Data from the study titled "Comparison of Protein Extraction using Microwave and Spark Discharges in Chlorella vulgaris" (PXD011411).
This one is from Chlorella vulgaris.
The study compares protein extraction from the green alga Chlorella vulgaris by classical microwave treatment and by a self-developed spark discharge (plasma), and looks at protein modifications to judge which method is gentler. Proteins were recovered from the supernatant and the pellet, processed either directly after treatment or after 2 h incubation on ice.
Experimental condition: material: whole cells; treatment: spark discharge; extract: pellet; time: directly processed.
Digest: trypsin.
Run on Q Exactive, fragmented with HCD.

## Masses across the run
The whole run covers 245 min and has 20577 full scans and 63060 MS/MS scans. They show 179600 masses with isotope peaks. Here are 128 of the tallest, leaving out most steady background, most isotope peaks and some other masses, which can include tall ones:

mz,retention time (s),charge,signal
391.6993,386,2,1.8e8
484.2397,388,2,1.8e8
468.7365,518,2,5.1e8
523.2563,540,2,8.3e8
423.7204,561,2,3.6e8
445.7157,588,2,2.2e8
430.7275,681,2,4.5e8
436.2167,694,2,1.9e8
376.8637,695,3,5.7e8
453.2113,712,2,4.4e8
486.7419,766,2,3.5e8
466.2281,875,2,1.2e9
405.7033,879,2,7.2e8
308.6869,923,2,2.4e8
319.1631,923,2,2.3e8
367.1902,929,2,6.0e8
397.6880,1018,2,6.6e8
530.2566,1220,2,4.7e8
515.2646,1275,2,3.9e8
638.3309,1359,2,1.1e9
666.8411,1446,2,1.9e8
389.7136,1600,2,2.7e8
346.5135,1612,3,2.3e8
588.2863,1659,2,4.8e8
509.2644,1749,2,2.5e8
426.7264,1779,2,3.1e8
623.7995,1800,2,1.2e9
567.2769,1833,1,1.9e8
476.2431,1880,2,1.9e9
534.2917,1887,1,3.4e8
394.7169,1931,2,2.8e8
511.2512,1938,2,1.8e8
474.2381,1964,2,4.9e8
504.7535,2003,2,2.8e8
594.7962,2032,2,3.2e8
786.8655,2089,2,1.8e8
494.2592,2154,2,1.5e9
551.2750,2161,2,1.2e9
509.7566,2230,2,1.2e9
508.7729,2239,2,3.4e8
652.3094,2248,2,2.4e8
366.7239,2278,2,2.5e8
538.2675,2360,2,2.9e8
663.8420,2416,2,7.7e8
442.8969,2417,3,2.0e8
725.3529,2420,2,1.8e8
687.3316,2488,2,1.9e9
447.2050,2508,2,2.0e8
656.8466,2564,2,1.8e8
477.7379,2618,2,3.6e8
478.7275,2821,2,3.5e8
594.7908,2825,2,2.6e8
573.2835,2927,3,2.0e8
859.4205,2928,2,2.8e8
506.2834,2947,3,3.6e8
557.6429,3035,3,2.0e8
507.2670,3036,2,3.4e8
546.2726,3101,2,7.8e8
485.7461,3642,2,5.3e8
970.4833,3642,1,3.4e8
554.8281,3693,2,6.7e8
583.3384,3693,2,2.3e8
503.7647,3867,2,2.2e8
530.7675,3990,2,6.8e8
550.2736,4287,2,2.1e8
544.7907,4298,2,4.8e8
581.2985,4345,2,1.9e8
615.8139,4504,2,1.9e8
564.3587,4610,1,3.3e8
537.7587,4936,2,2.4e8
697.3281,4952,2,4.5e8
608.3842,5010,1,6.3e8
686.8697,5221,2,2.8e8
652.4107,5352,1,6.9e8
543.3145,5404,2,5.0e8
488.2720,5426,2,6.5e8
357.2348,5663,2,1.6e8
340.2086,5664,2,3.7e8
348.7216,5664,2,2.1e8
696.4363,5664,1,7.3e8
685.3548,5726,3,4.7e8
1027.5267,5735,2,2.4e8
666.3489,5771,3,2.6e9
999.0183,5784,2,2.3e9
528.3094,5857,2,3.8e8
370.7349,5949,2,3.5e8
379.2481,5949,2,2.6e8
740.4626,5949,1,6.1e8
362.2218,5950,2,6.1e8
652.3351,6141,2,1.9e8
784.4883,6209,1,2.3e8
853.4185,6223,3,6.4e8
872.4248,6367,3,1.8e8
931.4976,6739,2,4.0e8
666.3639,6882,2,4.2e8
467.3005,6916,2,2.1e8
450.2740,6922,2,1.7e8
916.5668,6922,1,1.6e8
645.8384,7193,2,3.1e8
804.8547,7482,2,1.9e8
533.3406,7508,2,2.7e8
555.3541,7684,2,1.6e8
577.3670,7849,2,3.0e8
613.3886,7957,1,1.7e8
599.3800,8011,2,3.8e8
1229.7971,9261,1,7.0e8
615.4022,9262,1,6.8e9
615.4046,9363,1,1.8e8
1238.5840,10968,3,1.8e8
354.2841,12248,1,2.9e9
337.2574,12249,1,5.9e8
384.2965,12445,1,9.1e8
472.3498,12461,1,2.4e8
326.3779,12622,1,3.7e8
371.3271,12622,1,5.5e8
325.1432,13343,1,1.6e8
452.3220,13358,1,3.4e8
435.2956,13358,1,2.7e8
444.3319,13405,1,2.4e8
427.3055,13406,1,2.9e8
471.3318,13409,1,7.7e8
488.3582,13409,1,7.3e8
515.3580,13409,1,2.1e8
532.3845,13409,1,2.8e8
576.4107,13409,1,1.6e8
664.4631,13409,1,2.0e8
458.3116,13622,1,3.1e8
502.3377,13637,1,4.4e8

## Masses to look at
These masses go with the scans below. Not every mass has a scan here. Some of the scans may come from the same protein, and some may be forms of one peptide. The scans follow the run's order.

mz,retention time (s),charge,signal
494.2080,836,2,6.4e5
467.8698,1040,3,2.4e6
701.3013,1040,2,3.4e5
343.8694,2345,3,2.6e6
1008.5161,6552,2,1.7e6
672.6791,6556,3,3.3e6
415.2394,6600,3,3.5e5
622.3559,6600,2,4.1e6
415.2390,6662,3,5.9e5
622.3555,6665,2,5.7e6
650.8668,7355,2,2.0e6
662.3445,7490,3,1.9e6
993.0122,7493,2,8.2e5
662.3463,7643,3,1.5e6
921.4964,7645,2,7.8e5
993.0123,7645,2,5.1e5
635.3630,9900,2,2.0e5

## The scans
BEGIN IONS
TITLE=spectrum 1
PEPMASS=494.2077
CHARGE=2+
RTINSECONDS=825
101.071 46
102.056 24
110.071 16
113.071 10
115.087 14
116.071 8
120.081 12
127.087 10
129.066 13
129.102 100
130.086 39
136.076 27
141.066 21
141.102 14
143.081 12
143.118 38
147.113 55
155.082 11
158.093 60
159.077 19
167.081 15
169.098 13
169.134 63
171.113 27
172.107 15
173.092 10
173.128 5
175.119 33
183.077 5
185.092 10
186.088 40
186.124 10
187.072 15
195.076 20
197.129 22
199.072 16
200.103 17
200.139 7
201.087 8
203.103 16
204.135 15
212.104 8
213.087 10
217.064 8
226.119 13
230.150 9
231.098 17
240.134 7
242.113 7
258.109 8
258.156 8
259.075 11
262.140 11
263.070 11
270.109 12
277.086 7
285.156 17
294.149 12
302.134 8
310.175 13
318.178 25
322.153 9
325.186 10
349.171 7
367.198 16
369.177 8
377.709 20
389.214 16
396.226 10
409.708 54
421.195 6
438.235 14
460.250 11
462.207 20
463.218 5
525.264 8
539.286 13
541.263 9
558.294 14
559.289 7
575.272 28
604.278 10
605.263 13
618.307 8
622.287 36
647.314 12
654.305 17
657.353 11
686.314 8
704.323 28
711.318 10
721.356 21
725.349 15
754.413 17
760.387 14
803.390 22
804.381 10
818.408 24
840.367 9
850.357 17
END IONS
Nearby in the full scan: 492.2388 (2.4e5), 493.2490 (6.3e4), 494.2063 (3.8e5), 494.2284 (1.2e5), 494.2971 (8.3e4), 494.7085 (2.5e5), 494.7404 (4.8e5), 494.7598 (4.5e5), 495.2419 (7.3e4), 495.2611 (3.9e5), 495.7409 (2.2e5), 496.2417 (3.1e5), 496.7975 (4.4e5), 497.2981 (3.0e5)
Interpretation: M[+15.9949]DADTAGYK
Probability correct: 90%
Peak labels: y1-H2O+ 129.102 | y1-NH3+ 130.086 | imm(Y) 136.076 | y1+ 147.113 | b2-CH4SO+ 199.072 | b2+ 263.070 | b3-CH4SO+ 270.109 | y2+ 310.175 | y3+ 367.198 | y4+ 438.235 | p-CH4SO++ 462.207 | y5+ 539.286 | y6+ 654.305 | y7+ 725.349 | y8+ 840.367

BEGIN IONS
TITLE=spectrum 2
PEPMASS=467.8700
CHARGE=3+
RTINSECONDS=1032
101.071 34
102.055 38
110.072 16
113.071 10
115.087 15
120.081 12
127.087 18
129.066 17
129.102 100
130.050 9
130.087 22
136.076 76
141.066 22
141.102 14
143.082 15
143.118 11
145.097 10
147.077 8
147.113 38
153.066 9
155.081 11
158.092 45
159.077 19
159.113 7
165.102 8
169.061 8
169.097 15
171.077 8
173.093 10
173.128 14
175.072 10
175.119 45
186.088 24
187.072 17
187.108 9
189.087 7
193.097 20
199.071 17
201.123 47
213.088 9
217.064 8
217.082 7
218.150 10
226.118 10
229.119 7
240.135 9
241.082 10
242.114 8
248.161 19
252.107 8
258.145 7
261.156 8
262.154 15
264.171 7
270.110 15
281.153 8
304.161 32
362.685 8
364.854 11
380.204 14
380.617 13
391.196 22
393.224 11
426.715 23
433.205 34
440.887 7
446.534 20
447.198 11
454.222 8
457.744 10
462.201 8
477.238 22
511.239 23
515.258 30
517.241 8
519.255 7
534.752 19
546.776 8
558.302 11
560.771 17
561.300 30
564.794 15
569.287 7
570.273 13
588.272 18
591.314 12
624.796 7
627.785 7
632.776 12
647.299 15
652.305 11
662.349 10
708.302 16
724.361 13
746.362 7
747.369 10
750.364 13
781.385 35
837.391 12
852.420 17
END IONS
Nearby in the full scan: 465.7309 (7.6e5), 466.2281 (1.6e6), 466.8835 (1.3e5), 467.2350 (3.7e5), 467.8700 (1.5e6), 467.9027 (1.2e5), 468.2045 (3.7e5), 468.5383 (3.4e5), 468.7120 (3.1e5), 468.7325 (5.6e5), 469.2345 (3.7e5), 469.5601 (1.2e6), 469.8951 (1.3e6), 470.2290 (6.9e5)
Compared with scan 1, the neutral mass is about 414.19 Da heavier. Moved by the same mass: that scan's y1+ to 561.300 (y4+ here), y2+ to 724.361 (y5+ here), y3+ to 781.385 (y6+ here), y4+ to 852.420 (y7+ here).
Interpretation: M[+15.9949]DADTAGYKEER
Probability correct: 99%
Peak labels: imm(E) 102.055 | imm(Y) 136.076 | y1-NH3+ 158.092 | y1+ 175.119 | b2-CH4SO+ 199.071 | b3-CH4SO+ 270.110 | y4++ 281.153 | y2+ 304.161 | y5++ 362.685 | y6++ 391.196 | y7++ 426.715 | y3+ 433.205 | y8++ 477.238 | y9++ 534.752 | y4+ 561.300 | y10++ 570.273 | y11++ 627.785 | y5+ 724.361 | y6+ 781.385 | y7+ 852.420

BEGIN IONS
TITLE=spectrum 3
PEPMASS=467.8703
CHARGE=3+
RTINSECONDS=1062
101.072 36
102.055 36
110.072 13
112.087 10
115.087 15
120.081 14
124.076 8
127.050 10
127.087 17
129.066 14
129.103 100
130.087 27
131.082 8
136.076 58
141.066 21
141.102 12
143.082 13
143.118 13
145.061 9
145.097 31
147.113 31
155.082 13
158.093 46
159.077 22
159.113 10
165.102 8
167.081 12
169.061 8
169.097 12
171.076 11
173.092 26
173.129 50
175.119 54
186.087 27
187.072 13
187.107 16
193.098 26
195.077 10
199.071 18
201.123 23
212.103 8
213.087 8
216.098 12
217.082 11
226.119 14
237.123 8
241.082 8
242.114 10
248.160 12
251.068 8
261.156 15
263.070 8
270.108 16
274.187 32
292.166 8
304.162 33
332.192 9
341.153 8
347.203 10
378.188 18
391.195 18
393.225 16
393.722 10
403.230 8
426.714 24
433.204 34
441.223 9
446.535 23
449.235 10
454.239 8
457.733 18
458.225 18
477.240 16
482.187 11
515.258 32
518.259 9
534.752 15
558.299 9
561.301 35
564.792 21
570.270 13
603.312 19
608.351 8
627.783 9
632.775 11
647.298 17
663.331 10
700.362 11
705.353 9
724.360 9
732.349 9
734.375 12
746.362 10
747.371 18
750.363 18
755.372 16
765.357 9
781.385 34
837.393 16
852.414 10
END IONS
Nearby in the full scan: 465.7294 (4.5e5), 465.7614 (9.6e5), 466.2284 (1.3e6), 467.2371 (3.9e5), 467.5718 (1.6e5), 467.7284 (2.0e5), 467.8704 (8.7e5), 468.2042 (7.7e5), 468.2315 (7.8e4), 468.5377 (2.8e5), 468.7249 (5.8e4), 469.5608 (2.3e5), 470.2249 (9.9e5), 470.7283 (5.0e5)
The same precursor as scan 2. The peaks in common include scan 2's y6+, y6++, y7+, y7++, y8++, y9++, y10++ and y11++.
Interpretation: M[+15.9949]DADTAGYKEER
Probability correct: 99%
Peak labels: imm(E) 102.055 | imm(R-NH3) 112.087 | imm(Y) 136.076 | y1-NH3+ 158.093 | y1+ 175.119 | b2-CH4SO+ 199.071 | b2+ 263.070 | b3-CH4SO+ 270.108 | y2+ 304.162 | y6++ 391.195 | y7++ 426.714 | y3+ 433.204 | p-CH4SO+++ 446.535 | y8++ 477.240 | y9++ 534.752 | y4+ 561.301 | y10++ 570.270 | y11++ 627.783 | y5+ 724.360 | y6+ 781.385 | y7+ 852.414

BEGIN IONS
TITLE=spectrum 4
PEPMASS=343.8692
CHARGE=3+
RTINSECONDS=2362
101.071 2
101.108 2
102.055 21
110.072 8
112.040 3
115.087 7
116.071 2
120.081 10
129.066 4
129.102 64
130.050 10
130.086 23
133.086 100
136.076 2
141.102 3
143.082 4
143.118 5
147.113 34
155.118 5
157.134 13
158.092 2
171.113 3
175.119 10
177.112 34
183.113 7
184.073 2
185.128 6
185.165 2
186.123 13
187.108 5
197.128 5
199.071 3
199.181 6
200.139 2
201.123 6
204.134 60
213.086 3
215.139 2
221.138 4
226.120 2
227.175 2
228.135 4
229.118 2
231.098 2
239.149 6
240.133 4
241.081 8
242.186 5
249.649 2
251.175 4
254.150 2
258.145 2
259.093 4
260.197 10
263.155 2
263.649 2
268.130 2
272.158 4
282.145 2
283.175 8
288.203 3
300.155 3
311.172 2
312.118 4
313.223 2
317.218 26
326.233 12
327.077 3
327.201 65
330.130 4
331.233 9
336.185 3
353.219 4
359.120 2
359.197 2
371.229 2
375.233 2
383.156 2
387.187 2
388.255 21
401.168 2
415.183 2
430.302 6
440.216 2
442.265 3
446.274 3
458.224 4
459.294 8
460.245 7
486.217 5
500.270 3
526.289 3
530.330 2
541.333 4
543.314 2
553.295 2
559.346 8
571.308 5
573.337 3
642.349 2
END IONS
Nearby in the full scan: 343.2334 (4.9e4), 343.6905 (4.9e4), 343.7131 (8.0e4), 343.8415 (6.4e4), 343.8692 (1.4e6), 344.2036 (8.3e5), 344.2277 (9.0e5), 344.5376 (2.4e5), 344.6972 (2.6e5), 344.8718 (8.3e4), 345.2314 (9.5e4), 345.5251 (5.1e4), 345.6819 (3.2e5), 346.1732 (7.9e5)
Interpretation: LKEEAAALGK
Probability correct: 99%
Peak labels: imm(K) 101.108 | imm(E) 102.055 | y1-H2O+ 129.102 | y1-NH3+ 130.086 | y1+ 147.113 | b3-H2O++ 177.112 | y2-H2O+ 186.123 | y2-NH3+ 187.108 | y2+ 204.134 | b2+ 242.186 | int EEA-H2O 312.118 | y3+ 317.218 | int AAAL 327.201 | int EEA 330.130 | b3-H2O+ 353.219 | b3+ 371.229 | int KEE 387.187 | y4+ 388.255 | int EEAA 401.168 | y5-NH3+ 442.265 | int KEEA 458.224 | y5+ 459.294 | b4+ 500.270 | y6+ 530.330 | a5+ 543.314 | b5-H2O+ 553.295 | b5+ 571.308 | b6+ 642.349

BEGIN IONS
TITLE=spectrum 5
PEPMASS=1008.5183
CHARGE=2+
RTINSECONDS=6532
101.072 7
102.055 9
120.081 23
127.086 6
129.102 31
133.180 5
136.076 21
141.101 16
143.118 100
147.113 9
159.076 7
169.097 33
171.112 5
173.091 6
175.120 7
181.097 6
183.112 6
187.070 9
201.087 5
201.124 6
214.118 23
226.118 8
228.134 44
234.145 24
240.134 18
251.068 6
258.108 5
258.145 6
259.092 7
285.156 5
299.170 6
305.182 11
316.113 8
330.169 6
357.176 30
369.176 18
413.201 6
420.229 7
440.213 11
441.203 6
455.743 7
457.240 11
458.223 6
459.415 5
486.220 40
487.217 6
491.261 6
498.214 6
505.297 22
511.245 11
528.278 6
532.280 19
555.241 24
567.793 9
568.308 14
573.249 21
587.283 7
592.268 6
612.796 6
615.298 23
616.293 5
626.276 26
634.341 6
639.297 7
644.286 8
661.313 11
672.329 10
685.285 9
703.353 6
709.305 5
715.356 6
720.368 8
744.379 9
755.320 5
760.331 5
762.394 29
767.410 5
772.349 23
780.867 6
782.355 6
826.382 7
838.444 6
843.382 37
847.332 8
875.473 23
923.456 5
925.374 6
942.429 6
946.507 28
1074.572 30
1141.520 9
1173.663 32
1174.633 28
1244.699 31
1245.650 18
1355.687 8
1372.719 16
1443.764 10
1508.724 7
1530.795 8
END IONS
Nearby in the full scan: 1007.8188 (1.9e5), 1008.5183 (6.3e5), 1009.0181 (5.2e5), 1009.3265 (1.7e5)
Interpretation: [+57.0215]-LGEESAQAVQAIQESIASK
Probability correct: 90%
Peak labels: imm(Q) 101.072 | imm(E) 102.055 | y1-H2O+ 129.102 | a1+ 143.118 | y1+ 147.113 | int SA 159.076 | b1+ 171.112 | int SI-H2O 183.112 | int GE 187.070 | int SI 201.124 | b2+ 228.134 | y2+ 234.145 | int QE 258.108 | int EE 259.092 | int QAV 299.170 | y3+ 305.182 | int GEE 316.113 | b3+ 357.176 | a4+ 458.223 | b4+ 486.220 | y5+ 505.297 | b5-H2O+ 555.241 | b5+ 573.249 | a6+ 616.293 | b6-H2O+ 626.276 | y6+ 634.341 | b6+ 644.286 | y7-H2O+ 744.379 | b7-NH3+ 755.320 | y7+ 762.394 | b7+ 772.349 | b8+ 843.382 | y8+ 875.473 | y18++ 923.456 | y9+ 946.507 | y10+ 1074.572 | y11+ 1173.663 | y12+ 1244.699 | y13+ 1372.719 | y14+ 1443.764 | y15+ 1530.795

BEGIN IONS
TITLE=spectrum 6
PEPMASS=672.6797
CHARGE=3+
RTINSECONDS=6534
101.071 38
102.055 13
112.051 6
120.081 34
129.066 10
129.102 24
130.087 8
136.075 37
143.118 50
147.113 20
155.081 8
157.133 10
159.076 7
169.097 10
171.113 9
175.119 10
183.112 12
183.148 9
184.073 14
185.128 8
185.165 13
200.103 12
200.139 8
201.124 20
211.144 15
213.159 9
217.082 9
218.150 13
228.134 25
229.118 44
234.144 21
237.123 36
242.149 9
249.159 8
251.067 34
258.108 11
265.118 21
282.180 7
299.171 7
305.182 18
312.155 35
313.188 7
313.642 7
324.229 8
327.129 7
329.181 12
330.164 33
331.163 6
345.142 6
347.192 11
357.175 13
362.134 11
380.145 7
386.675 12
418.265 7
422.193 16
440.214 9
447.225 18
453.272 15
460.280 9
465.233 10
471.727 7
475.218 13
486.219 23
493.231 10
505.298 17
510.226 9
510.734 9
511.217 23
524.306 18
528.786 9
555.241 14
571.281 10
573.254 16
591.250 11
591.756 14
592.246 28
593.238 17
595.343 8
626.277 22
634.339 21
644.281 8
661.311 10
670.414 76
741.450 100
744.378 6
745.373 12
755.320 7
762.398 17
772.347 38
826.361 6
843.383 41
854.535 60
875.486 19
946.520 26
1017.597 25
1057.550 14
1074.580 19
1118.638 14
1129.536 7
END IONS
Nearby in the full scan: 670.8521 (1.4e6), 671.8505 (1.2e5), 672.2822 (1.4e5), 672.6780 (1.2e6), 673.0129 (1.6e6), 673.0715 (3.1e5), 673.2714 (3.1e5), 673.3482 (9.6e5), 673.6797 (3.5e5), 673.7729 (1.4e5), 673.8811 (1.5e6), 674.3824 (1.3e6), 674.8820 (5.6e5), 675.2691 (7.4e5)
The same neutral mass as scan 5, in a different charge state and at about the same time. The peaks in common include scan 5's y2+, y3+, y5+, y6+, y7+, y8+, y9+ and y10+.
Interpretation: [+57.0215]-LGEESAQAVQAIQESIASK
Probability correct: 80%
Peak labels: imm(Q) 101.071 | imm(E) 102.055 | y1-H2O+ 129.102 | y1-NH3+ 130.087 | a1+ 143.118 | y1+ 147.113 | b1+ 171.113 | a2+ 200.139 | y4-NH3++ 201.124 | b2+ 228.134 | y2+ 234.144 | int QAV 299.171 | y3+ 305.182 | int ESI-H2O 312.155 | int QAI 313.188 | int QES-H2O 327.129 | a3+ 329.181 | int ESI 330.164 | int QES 345.142 | b3+ 357.175 | y4+ 418.265 | b4+ 486.219 | y5+ 505.298 | y10-H2O++ 528.786 | b5-H2O+ 555.241 | b5+ 573.254 | b6-H2O+ 626.277 | y6+ 634.339 | b6+ 644.281 | y7-NH3+ 745.373 | b7-NH3+ 755.320 | y7+ 762.398 | b7+ 772.347 | b8-NH3+ 826.361 | b8+ 843.383 | y8+ 875.486 | y9+ 946.520 | y10-NH3+ 1057.550 | y10+ 1074.580

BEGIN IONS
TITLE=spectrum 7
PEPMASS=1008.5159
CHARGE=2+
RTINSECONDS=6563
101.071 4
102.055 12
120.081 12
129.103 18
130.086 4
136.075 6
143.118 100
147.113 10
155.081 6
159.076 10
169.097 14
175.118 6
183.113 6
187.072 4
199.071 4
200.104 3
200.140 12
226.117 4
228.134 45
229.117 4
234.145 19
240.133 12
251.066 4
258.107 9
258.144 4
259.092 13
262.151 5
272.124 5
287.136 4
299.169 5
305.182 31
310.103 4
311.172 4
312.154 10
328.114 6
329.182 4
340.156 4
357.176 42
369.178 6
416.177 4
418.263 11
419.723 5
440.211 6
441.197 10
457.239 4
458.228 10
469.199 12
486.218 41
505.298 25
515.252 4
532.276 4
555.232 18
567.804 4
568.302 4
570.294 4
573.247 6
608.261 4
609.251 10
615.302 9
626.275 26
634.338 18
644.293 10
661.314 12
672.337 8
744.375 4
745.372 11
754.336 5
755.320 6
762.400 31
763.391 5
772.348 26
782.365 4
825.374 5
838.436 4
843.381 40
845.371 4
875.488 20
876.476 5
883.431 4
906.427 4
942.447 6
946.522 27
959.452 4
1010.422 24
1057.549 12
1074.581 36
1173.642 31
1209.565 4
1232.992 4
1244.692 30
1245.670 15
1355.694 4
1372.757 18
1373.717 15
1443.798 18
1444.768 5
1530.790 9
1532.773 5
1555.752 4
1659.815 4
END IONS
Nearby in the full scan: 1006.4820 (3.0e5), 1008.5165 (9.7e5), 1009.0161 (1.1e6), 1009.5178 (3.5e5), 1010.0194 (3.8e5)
The same precursor as scan 5. Recurring here: scan 5's y6+, y7+, y8+, y9+, y10+, y11+, y12+ and y15+.
Interpretation: [+57.0215]-LGEESAQAVQAIQESIASK
Probability correct: 75%
Peak labels: imm(Q) 101.071 | imm(E) 102.055 | y1-H2O+ 129.103 | y1-NH3+ 130.086 | a1+ 143.118 | y1+ 147.113 | int SA 159.076 | int GE 187.072 | int AQ 200.104 | a2+ 200.140 | b2+ 228.134 | y2+ 234.145 | int QE 258.107 | int EE 259.092 | int SAQ 287.136 | int QAV 299.169 | y3+ 305.182 | a3+ 329.182 | b3+ 357.176 | int ESAQ 416.177 | y4+ 418.263 | a4+ 458.228 | b4+ 486.218 | y5+ 505.298 | b5-H2O+ 555.232 | b5+ 573.247 | b6-H2O+ 626.275 | y6+ 634.338 | b6+ 644.293 | y7-H2O+ 744.375 | y7-NH3+ 745.372 | b7-H2O+ 754.336 | b7-NH3+ 755.320 | y7+ 762.400 | b7+ 772.348 | b8-H2O+ 825.374 | b8+ 843.381 | y8+ 875.488 | b9+ 942.447 | y9+ 946.522 | y10-NH3+ 1057.549 | y10+ 1074.581 | y11+ 1173.642 | y12+ 1244.692 | y13-NH3+ 1355.694 | y13+ 1372.757 | y14+ 1443.798 | y15+ 1530.790

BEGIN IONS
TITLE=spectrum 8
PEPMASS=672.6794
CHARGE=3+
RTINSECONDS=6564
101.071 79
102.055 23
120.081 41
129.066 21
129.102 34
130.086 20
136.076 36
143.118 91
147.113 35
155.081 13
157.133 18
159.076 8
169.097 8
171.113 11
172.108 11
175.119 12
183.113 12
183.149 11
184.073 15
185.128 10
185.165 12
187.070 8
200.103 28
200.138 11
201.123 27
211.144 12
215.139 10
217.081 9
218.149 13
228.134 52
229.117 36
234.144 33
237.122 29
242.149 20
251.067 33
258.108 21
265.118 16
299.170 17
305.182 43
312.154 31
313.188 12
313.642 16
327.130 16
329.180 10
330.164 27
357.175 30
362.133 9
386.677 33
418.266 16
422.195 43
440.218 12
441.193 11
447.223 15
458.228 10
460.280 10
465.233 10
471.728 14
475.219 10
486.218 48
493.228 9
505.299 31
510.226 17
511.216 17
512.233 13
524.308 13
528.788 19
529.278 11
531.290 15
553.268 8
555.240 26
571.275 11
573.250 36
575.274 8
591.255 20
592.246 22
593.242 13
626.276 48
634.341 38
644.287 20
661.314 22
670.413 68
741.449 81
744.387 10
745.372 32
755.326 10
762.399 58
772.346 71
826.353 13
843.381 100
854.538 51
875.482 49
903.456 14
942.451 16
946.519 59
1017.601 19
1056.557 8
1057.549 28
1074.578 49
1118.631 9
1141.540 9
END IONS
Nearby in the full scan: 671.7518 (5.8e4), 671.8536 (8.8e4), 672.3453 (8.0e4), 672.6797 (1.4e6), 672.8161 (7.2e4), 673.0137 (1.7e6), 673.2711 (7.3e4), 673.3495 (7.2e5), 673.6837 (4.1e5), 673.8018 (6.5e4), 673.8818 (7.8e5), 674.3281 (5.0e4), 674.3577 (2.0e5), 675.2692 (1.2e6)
Same neutral mass as scan 5, at another charge. The peaks in common include scan 5's y2+, y3+, y5+, y6+, y7+, y8+, y9+ and y10+.
Interpretation: [+57.0215]-LGEESAQAVQAIQESIASK
Probability correct: 60%
Competing matches: LGE[+57.0215]ESAQAVQAIQESIASK (5%)
Positional isomers that this scan does not fully resolve.
Peak labels (top candidate): imm(Q) 101.071 | imm(E) 102.055 | y1-H2O+ 129.102 | y1-NH3+ 130.086 | a1+ 143.118 | y1+ 147.113 | int AI-CO 157.133 | int SA 159.076 | b1+ 171.113 | int AQ-CO 172.108 | int AI 185.128 | int GE 187.070 | int AQ 200.103 | a2+ 200.138 | y4-NH3++ 201.123 | int ES 217.081 | b2+ 228.134 | y2+ 234.144 | int IQ 242.149 | int QE 258.108 | int QAV 299.170 | y3+ 305.182 | int ESI-H2O 312.154 | int QAI 313.188 | a3+ 329.180 | int ESI 330.164 | b3+ 357.175 | y4+ 418.266 | b4+ 486.218 | y5+ 505.299 | y10-H2O++ 528.788 | y10-NH3++ 529.278 | b5-H2O+ 555.240 | b5+ 573.250 | b6-H2O+ 626.276 | y6+ 634.341 | b6+ 644.287 | y7-H2O+ 744.387 | y7-NH3+ 745.372 | b7-NH3+ 755.326 | y7+ 762.399 | b7+ 772.346 | b8-NH3+ 826.353 | b8+ 843.381 | y8+ 875.482 | b9+ 942.451 | y9+ 946.519 | y10-H2O+ 1056.557 | y10-NH3+ 1057.549 | y10+ 1074.578 | b11+ 1141.540

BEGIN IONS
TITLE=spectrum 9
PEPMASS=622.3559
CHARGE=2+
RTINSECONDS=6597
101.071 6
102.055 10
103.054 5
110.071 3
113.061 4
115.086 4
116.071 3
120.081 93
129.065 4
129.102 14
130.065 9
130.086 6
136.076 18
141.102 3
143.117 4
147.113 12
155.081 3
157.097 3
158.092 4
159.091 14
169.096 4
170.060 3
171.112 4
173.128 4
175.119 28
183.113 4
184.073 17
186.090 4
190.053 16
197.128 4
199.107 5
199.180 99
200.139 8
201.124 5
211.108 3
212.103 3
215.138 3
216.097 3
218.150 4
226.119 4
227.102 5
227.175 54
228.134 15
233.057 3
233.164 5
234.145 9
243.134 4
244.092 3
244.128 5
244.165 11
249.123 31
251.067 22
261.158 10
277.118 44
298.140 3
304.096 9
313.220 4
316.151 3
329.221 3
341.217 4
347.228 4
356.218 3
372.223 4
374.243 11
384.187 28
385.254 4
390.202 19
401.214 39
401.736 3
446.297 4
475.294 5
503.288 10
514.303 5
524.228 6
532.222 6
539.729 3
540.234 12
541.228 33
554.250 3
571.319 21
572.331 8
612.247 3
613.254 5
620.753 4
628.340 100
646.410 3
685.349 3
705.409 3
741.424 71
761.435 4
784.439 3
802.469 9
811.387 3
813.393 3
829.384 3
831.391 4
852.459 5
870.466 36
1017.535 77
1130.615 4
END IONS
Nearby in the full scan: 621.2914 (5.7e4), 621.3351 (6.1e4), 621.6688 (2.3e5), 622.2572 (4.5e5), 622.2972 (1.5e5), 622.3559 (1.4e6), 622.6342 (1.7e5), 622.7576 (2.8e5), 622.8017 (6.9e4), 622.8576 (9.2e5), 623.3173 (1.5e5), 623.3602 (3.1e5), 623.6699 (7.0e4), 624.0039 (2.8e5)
Interpretation: LIFELGGIPER
Probability correct: 99%
Peak labels: imm(E) 102.055 | imm(F) 120.081 | int LG-CO 143.117 | y1-NH3+ 158.092 | int LG 171.112 | y1+ 175.119 | int PE-CO 199.107 | a2+ 199.180 | int EL-CO 215.138 | int PE 227.102 | b2+ 227.175 | int LGG 228.134 | int IF-CO 233.164 | int EL 243.134 | int FE-CO 249.123 | int IF 261.158 | int FE 277.118 | int LGGI 341.217 | b3+ 374.243 | y3-NH3+ 384.187 | int IFE 390.202 | y3+ 401.214 | a4+ 475.294 | b4+ 503.288 | y5+ 571.319 | y6+ 628.340 | y7+ 741.424 | y8-H2O+ 852.459 | y8+ 870.466 | y9+ 1017.535 | y10+ 1130.615

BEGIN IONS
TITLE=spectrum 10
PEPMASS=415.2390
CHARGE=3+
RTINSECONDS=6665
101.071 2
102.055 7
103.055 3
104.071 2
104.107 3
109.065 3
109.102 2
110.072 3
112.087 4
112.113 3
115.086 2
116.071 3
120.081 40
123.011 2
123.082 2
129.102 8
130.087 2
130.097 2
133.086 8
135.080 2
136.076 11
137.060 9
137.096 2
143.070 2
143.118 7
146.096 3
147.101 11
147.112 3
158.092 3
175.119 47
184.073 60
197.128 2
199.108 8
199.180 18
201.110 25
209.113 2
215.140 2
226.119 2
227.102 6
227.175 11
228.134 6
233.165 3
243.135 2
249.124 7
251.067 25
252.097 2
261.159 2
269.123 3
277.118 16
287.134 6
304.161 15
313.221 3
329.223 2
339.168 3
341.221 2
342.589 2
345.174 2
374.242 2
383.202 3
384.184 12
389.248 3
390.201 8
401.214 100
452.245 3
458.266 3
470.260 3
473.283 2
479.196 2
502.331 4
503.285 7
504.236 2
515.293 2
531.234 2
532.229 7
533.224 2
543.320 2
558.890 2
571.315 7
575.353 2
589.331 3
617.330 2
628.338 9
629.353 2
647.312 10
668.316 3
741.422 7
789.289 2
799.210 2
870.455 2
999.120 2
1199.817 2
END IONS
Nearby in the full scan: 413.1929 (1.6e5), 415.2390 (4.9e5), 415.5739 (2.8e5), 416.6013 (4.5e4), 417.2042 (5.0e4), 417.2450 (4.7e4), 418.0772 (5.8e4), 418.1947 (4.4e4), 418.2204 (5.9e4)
Same neutral mass as scan 9, at another charge. The peaks in common include scan 9's b3+, b4+, y1+, y3+, y5+, y6+, y7+ and y8+.
Interpretation: LIFELGGIPER
Probability correct: 99%
Peak labels: imm(E) 102.055 | imm(R-NH3) 112.087 | imm(F) 120.081 | y1-NH3+ 158.092 | y1+ 175.119 | int PE-CO 199.108 | a2+ 199.180 | y3++ 201.110 | int EL-CO 215.140 | int PE 227.102 | b2+ 227.175 | int LGG 228.134 | int IF-CO 233.165 | int EL 243.135 | int FE-CO 249.124 | int IF 261.159 | int FE 277.118 | y2-NH3+ 287.134 | y2+ 304.161 | b3+ 374.242 | y3-H2O+ 383.202 | y3-NH3+ 384.184 | int IFE 390.201 | y3+ 401.214 | b4+ 503.285 | y5+ 571.315 | y6+ 628.338 | y7+ 741.422 | y8+ 870.455

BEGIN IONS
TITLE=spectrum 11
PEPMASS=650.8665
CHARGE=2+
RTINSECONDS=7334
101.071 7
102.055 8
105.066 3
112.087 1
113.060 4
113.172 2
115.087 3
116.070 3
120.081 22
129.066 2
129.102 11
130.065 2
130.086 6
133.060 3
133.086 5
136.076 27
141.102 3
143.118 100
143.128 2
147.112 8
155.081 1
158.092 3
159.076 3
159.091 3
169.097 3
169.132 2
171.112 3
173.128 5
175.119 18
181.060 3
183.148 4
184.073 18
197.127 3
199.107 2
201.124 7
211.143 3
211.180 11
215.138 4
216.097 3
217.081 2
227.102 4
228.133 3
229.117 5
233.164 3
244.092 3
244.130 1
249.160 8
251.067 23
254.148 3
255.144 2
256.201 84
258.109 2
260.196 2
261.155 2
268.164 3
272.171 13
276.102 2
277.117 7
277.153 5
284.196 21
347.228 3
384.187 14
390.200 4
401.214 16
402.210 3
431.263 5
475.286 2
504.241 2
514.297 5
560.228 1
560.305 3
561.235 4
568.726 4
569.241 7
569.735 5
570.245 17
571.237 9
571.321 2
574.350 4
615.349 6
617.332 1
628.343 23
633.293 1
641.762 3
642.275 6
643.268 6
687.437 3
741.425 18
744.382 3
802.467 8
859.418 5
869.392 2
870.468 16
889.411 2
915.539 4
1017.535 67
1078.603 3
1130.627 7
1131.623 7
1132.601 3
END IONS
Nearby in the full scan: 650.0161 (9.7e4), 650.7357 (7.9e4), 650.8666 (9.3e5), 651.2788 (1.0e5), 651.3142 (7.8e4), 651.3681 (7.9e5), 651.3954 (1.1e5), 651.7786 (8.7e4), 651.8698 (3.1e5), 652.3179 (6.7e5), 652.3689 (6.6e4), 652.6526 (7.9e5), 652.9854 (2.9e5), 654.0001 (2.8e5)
Against scan 9, this peptide measures about 57.02 Da heavier. The peaks in common include scan 9's y1+, y3+, y5+, y6+, y7+, y8+, y9+ and y10+. Moved by the same mass: scan 9's b2+ to 284.196, b3+ to 431.263, b4+ to 560.305.
Interpretation: [+57.0215]-LIFELGGIPER
Probability correct: 85%
Peak labels: imm(E) 102.055 | imm(R-NH3) 112.087 | imm(F) 120.081 | a1+ 143.118 | y1-NH3+ 158.092 | b1+ 171.112 | y1+ 175.119 | int IP-CO 183.148 | int PE-CO 199.107 | int IP 211.143 | int PE 227.102 | int LGG 228.133 | a2+ 256.201 | int GIP 268.164 | int FE 277.117 | y5-H2O++ 277.153 | b2+ 284.196 | y3-NH3+ 384.187 | int IFE 390.200 | y3+ 401.214 | b3+ 431.263 | y4+ 514.297 | b4+ 560.305 | y5+ 571.321 | y6+ 628.343 | y7+ 741.425 | y8+ 870.468 | y9+ 1017.535 | y10+ 1130.627 | y10+ 13C 1131.623

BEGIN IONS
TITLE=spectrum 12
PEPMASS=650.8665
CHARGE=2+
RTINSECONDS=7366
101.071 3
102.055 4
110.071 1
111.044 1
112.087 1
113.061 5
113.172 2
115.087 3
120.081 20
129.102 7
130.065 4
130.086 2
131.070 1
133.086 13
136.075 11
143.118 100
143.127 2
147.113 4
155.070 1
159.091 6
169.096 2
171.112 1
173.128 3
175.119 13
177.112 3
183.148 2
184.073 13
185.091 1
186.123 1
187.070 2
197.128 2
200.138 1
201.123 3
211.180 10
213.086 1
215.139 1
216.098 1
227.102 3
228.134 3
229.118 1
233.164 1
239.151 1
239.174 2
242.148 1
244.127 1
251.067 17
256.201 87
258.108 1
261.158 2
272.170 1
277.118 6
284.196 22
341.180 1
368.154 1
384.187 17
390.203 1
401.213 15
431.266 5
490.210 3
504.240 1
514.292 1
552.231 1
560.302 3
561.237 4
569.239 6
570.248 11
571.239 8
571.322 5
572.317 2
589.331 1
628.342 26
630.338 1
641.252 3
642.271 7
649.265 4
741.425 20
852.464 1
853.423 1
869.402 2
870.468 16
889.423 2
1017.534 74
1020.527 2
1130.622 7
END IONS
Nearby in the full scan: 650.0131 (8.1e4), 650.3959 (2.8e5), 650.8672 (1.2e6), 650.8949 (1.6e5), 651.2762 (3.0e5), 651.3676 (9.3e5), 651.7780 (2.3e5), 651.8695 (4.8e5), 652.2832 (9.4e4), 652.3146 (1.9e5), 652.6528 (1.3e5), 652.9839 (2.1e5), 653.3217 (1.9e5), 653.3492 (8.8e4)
The same precursor as scan 11. The peaks in common include that scan's y3+, y4+, y5+, y6+, y7+, y8+, y9+ and y10+.
Interpretation: [+57.0215]-LIFELGGIPER
Probability correct: 85%
Peak labels: imm(E) 102.055 | imm(R-NH3) 112.087 | imm(F) 120.081 | a1+ 143.118 | b1+ 171.112 | y1+ 175.119 | int PE 227.102 | int LGG 228.134 | int IF-CO 233.164 | a2+ 256.201 | int IF 261.158 | int FE 277.118 | b2+ 284.196 | y3-NH3+ 384.187 | int IFE 390.203 | y3+ 401.213 | b3+ 431.266 | y4+ 514.292 | b4+ 560.302 | y5+ 571.322 | y6+ 628.342 | y7+ 741.425 | y8-H2O+ 852.464 | y8+ 870.468 | y9+ 1017.534 | y10+ 1130.622

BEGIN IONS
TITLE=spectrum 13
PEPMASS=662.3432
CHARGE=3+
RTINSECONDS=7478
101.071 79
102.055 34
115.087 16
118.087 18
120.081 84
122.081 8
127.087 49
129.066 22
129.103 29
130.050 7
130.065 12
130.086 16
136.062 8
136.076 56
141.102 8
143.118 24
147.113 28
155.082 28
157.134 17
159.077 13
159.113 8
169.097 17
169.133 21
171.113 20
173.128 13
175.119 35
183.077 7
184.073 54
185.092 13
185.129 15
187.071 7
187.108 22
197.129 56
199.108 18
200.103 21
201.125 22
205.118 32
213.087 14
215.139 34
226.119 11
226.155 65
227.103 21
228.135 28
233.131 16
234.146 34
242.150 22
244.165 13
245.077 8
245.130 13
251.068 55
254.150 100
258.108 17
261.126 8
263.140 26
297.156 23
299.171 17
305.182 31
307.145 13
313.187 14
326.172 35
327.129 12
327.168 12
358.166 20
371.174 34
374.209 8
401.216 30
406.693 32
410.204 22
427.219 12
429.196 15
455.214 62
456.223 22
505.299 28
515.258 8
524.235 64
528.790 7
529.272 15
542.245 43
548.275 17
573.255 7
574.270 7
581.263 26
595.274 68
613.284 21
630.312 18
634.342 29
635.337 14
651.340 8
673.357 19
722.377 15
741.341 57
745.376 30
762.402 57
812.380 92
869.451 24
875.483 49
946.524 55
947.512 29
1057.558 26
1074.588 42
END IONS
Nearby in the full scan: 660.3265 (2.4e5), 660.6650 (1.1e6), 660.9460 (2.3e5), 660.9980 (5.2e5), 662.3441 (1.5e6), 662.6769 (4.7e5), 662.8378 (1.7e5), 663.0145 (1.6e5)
Relative to scan 5, the neutral mass is about 31.01 Da lighter. Shared peaks include that scan's y2+, y3+, y5+, y6+, y7+, y8+, y9+ and y10+. Shifted by that mass: scan 5's b4+ to 455.214, b5+ to 542.245, b6+ to 613.284, b7+ to 741.341, b8+ to 812.380.
Interpretation: [+26.0157]-LGEESAQAVQAIQESIASK
Probability correct: 85%
Peak labels: imm(Q) 101.071 | imm(E) 102.055 | y1-H2O+ 129.103 | y1-NH3+ 130.086 | y1+ 147.113 | a2+ 169.133 | b2+ 197.129 | y4-NH3++ 201.125 | y2+ 234.146 | int QAV 299.171 | y3+ 305.182 | int QAI 313.187 | b3+ 326.172 | a4+ 427.219 | b4+ 455.214 | y5+ 505.299 | b5-H2O+ 524.235 | y10-H2O++ 528.790 | b5+ 542.245 | b6-H2O+ 595.274 | b6+ 613.284 | y6+ 634.342 | b7+ 741.341 | y7-NH3+ 745.376 | y7+ 762.402 | b8+ 812.380 | y8+ 875.483 | y9+ 946.524 | y10-NH3+ 1057.558 | y10+ 1074.588

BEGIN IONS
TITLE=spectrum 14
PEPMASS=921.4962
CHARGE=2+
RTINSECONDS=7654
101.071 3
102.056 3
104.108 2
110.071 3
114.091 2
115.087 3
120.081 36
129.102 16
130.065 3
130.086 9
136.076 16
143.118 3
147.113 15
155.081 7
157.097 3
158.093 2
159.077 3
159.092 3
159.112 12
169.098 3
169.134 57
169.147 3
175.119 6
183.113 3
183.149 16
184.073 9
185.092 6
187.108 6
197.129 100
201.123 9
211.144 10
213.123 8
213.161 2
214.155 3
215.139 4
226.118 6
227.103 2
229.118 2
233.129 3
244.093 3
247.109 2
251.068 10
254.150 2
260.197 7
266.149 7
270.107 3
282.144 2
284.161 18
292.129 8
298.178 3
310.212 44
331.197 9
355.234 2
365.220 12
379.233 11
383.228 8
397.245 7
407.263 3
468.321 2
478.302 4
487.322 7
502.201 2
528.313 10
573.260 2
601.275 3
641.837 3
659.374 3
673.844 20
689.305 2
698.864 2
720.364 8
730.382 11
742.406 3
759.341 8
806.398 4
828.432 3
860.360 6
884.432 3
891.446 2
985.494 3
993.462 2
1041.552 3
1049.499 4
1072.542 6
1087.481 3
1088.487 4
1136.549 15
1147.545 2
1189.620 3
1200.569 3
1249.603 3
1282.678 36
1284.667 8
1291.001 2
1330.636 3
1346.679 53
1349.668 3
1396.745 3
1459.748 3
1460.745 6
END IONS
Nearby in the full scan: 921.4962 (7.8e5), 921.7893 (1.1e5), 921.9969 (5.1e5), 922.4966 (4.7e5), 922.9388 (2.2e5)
Interpretation: SVPVLPISGWM[+15.9949]GDNLIK
Probability correct: 99%
Peak labels: y1-H2O+ 129.102 | y1-NH3+ 130.086 | y1+ 147.113 | imm(W) 159.092 | a2+ 159.112 | b2-H2O+ 169.098 | b2+ 187.108 | y2+ 260.197 | b3-H2O+ 266.149 | b3+ 284.161 | int PIS 298.178 | int PVL 310.212 | a4+ 355.234 | b4-H2O+ 365.220 | b4+ 383.228 | int PVLP 407.263 | b5-H2O+ 478.302 | y4+ 487.322 | y6+ 659.374 | y12++ 673.844 | y13++ 730.382 | y7-CH4SO+ 742.406 | y7+ 806.398 | y15++ 828.432 | y9+ 1049.499 | y10-CH4SO+ 1072.542 | y10+ 1136.549 | y11+ 1249.603 | y12-CH4SO+ 1282.678 | y12+ 1346.679 | y13+ 1459.748

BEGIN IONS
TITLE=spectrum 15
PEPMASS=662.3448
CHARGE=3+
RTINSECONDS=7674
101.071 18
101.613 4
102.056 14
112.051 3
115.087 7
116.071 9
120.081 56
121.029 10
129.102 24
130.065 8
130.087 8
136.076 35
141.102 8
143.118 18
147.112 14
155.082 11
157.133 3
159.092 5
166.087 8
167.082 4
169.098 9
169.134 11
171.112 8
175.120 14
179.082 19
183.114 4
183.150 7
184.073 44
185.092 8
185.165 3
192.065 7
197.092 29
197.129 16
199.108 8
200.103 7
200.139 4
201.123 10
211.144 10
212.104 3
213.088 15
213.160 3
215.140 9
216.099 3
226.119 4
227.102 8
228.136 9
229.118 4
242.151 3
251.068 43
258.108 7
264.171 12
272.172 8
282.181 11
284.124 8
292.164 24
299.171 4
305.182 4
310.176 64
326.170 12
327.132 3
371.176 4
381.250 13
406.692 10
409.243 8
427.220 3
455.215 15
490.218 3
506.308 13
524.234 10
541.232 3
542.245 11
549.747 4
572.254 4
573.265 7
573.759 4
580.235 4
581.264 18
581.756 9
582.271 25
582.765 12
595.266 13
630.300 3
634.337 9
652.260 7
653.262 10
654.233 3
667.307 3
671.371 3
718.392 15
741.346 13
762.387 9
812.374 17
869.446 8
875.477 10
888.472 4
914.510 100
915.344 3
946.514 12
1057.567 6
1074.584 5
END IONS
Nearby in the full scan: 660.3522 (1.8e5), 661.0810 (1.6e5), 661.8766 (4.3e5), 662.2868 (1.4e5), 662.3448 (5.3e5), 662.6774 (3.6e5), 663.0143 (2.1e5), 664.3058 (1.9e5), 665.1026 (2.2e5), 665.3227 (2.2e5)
Same precursor as scan 13, but 3 min later. Recurring here: scan 13's b8+, y1+, y3+, y6+, y7+, y8+, y9+ and y10+.
Interpretation: [+26.0157]-LGEESAQAVQAIQESIASK
Probability correct: 85%
Peak labels: imm(Q) 101.071 | imm(E) 102.056 | y1-H2O+ 129.102 | y1-NH3+ 130.087 | y1+ 147.112 | a2+ 169.134 | b2+ 197.129 | y4-NH3++ 201.123 | y3+ 305.182 | b3+ 326.170 | a4+ 427.220 | b4+ 455.215 | b5-H2O+ 524.234 | b5+ 542.245 | b6-H2O+ 595.266 | y6+ 634.337 | b7+ 741.346 | y7+ 762.387 | b8+ 812.374 | y8+ 875.477 | y9+ 946.514 | y10-NH3+ 1057.567 | y10+ 1074.584

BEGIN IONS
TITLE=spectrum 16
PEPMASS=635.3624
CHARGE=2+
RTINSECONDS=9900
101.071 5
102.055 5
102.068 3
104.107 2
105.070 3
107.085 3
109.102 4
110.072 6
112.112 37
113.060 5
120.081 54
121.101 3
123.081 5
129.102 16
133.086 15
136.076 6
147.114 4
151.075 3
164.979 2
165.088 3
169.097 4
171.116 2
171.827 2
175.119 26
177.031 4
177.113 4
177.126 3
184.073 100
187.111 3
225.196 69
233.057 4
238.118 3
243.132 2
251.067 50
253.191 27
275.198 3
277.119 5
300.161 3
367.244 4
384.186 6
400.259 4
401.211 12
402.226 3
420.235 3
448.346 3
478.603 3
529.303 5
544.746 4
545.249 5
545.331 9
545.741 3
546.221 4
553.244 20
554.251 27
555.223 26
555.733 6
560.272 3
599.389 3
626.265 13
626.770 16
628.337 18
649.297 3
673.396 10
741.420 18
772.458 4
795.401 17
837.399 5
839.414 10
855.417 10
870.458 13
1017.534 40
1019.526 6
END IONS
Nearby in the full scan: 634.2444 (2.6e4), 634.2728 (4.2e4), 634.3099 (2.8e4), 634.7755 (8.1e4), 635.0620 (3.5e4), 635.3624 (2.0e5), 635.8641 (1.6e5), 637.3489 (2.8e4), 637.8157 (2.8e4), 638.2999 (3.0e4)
Compared with scan 9, the neutral mass is about 26.01 Da heavier. Shared peaks include that scan's y1+, y3+, y6+, y7+, y8+ and y9+. Moved by the same mass: scan 9's b2+ to 253.191, b3+ to 400.259, b4+ to 529.303.
Interpretation: [+26.0157]-LIFELGGIPER
Probability correct: 85%
Peak labels: imm(E) 102.055 | a1+ 112.112 | imm(F) 120.081 | y1+ 175.119 | a2+ 225.196 | b2+ 253.191 | y3-NH3+ 384.186 | b3+ 400.259 | y3+ 401.211 | b4+ 529.303 | y6+ 628.337 | y7+ 741.420 | y8+ 870.458 | y9+ 1017.534

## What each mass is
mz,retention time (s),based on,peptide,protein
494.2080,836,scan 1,M[+15.9949]DADTAGYK,Tr-type G domain-containing protein (A0A9D4TJ30)
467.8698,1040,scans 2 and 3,M[+15.9949]DADTAGYKEER,Tr-type G domain-containing protein (A0A9D4TJ30)
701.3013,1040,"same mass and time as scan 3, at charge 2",M[+15.9949]DADTAGYKEER,Tr-type G domain-containing protein (A0A9D4TJ30)
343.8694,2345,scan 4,LKEEAAALGK,Tr-type G domain-containing protein (A0A9D4TJ30)
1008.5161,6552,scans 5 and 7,[+57.0215]-LGEESAQAVQAIQESIASK,V-type proton ATPase subunit G (A0A9D4YUD8)
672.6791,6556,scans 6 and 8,[+57.0215]-LGEESAQAVQAIQESIASK (uncertain),"V-type proton ATPase subunit G (A0A9D4YUD8), if the peptide is right"
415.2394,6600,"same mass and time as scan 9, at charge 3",LIFELGGIPER,Tr-type G domain-containing protein (A0A9D4TJ30)
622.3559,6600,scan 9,LIFELGGIPER,Tr-type G domain-containing protein (A0A9D4TJ30)
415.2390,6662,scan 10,LIFELGGIPER,Tr-type G domain-containing protein (A0A9D4TJ30)
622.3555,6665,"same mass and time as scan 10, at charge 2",LIFELGGIPER,Tr-type G domain-containing protein (A0A9D4TJ30)
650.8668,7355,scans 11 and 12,[+57.0215]-LIFELGGIPER,Tr-type G domain-containing protein (A0A9D4TJ30)
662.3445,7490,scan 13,[+26.0157]-LGEESAQAVQAIQESIASK,V-type proton ATPase subunit G (A0A9D4YUD8)
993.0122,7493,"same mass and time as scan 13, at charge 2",[+26.0157]-LGEESAQAVQAIQESIASK,V-type proton ATPase subunit G (A0A9D4YUD8)
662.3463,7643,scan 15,[+26.0157]-LGEESAQAVQAIQESIASK,V-type proton ATPase subunit G (A0A9D4YUD8)
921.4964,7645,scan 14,SVPVLPISGWM[+15.9949]GDNLIK,Tr-type G domain-containing protein (A0A9D4TJ30)
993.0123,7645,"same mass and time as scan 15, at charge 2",[+26.0157]-LGEESAQAVQAIQESIASK,V-type proton ATPase subunit G (A0A9D4YUD8)
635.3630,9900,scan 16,[+26.0157]-LIFELGGIPER,Tr-type G domain-containing protein (A0A9D4TJ30)

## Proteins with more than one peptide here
- Scans 1, 2, 3, 4, 9, 10, 11, 12, 14 and 16: 5 peptides of Tr-type G domain-containing protein (D9Q98_006853, A0A9D4TJ30). These scans cover residues 27-37, 42-51, 162-173 and 198-214 of its 463 residues.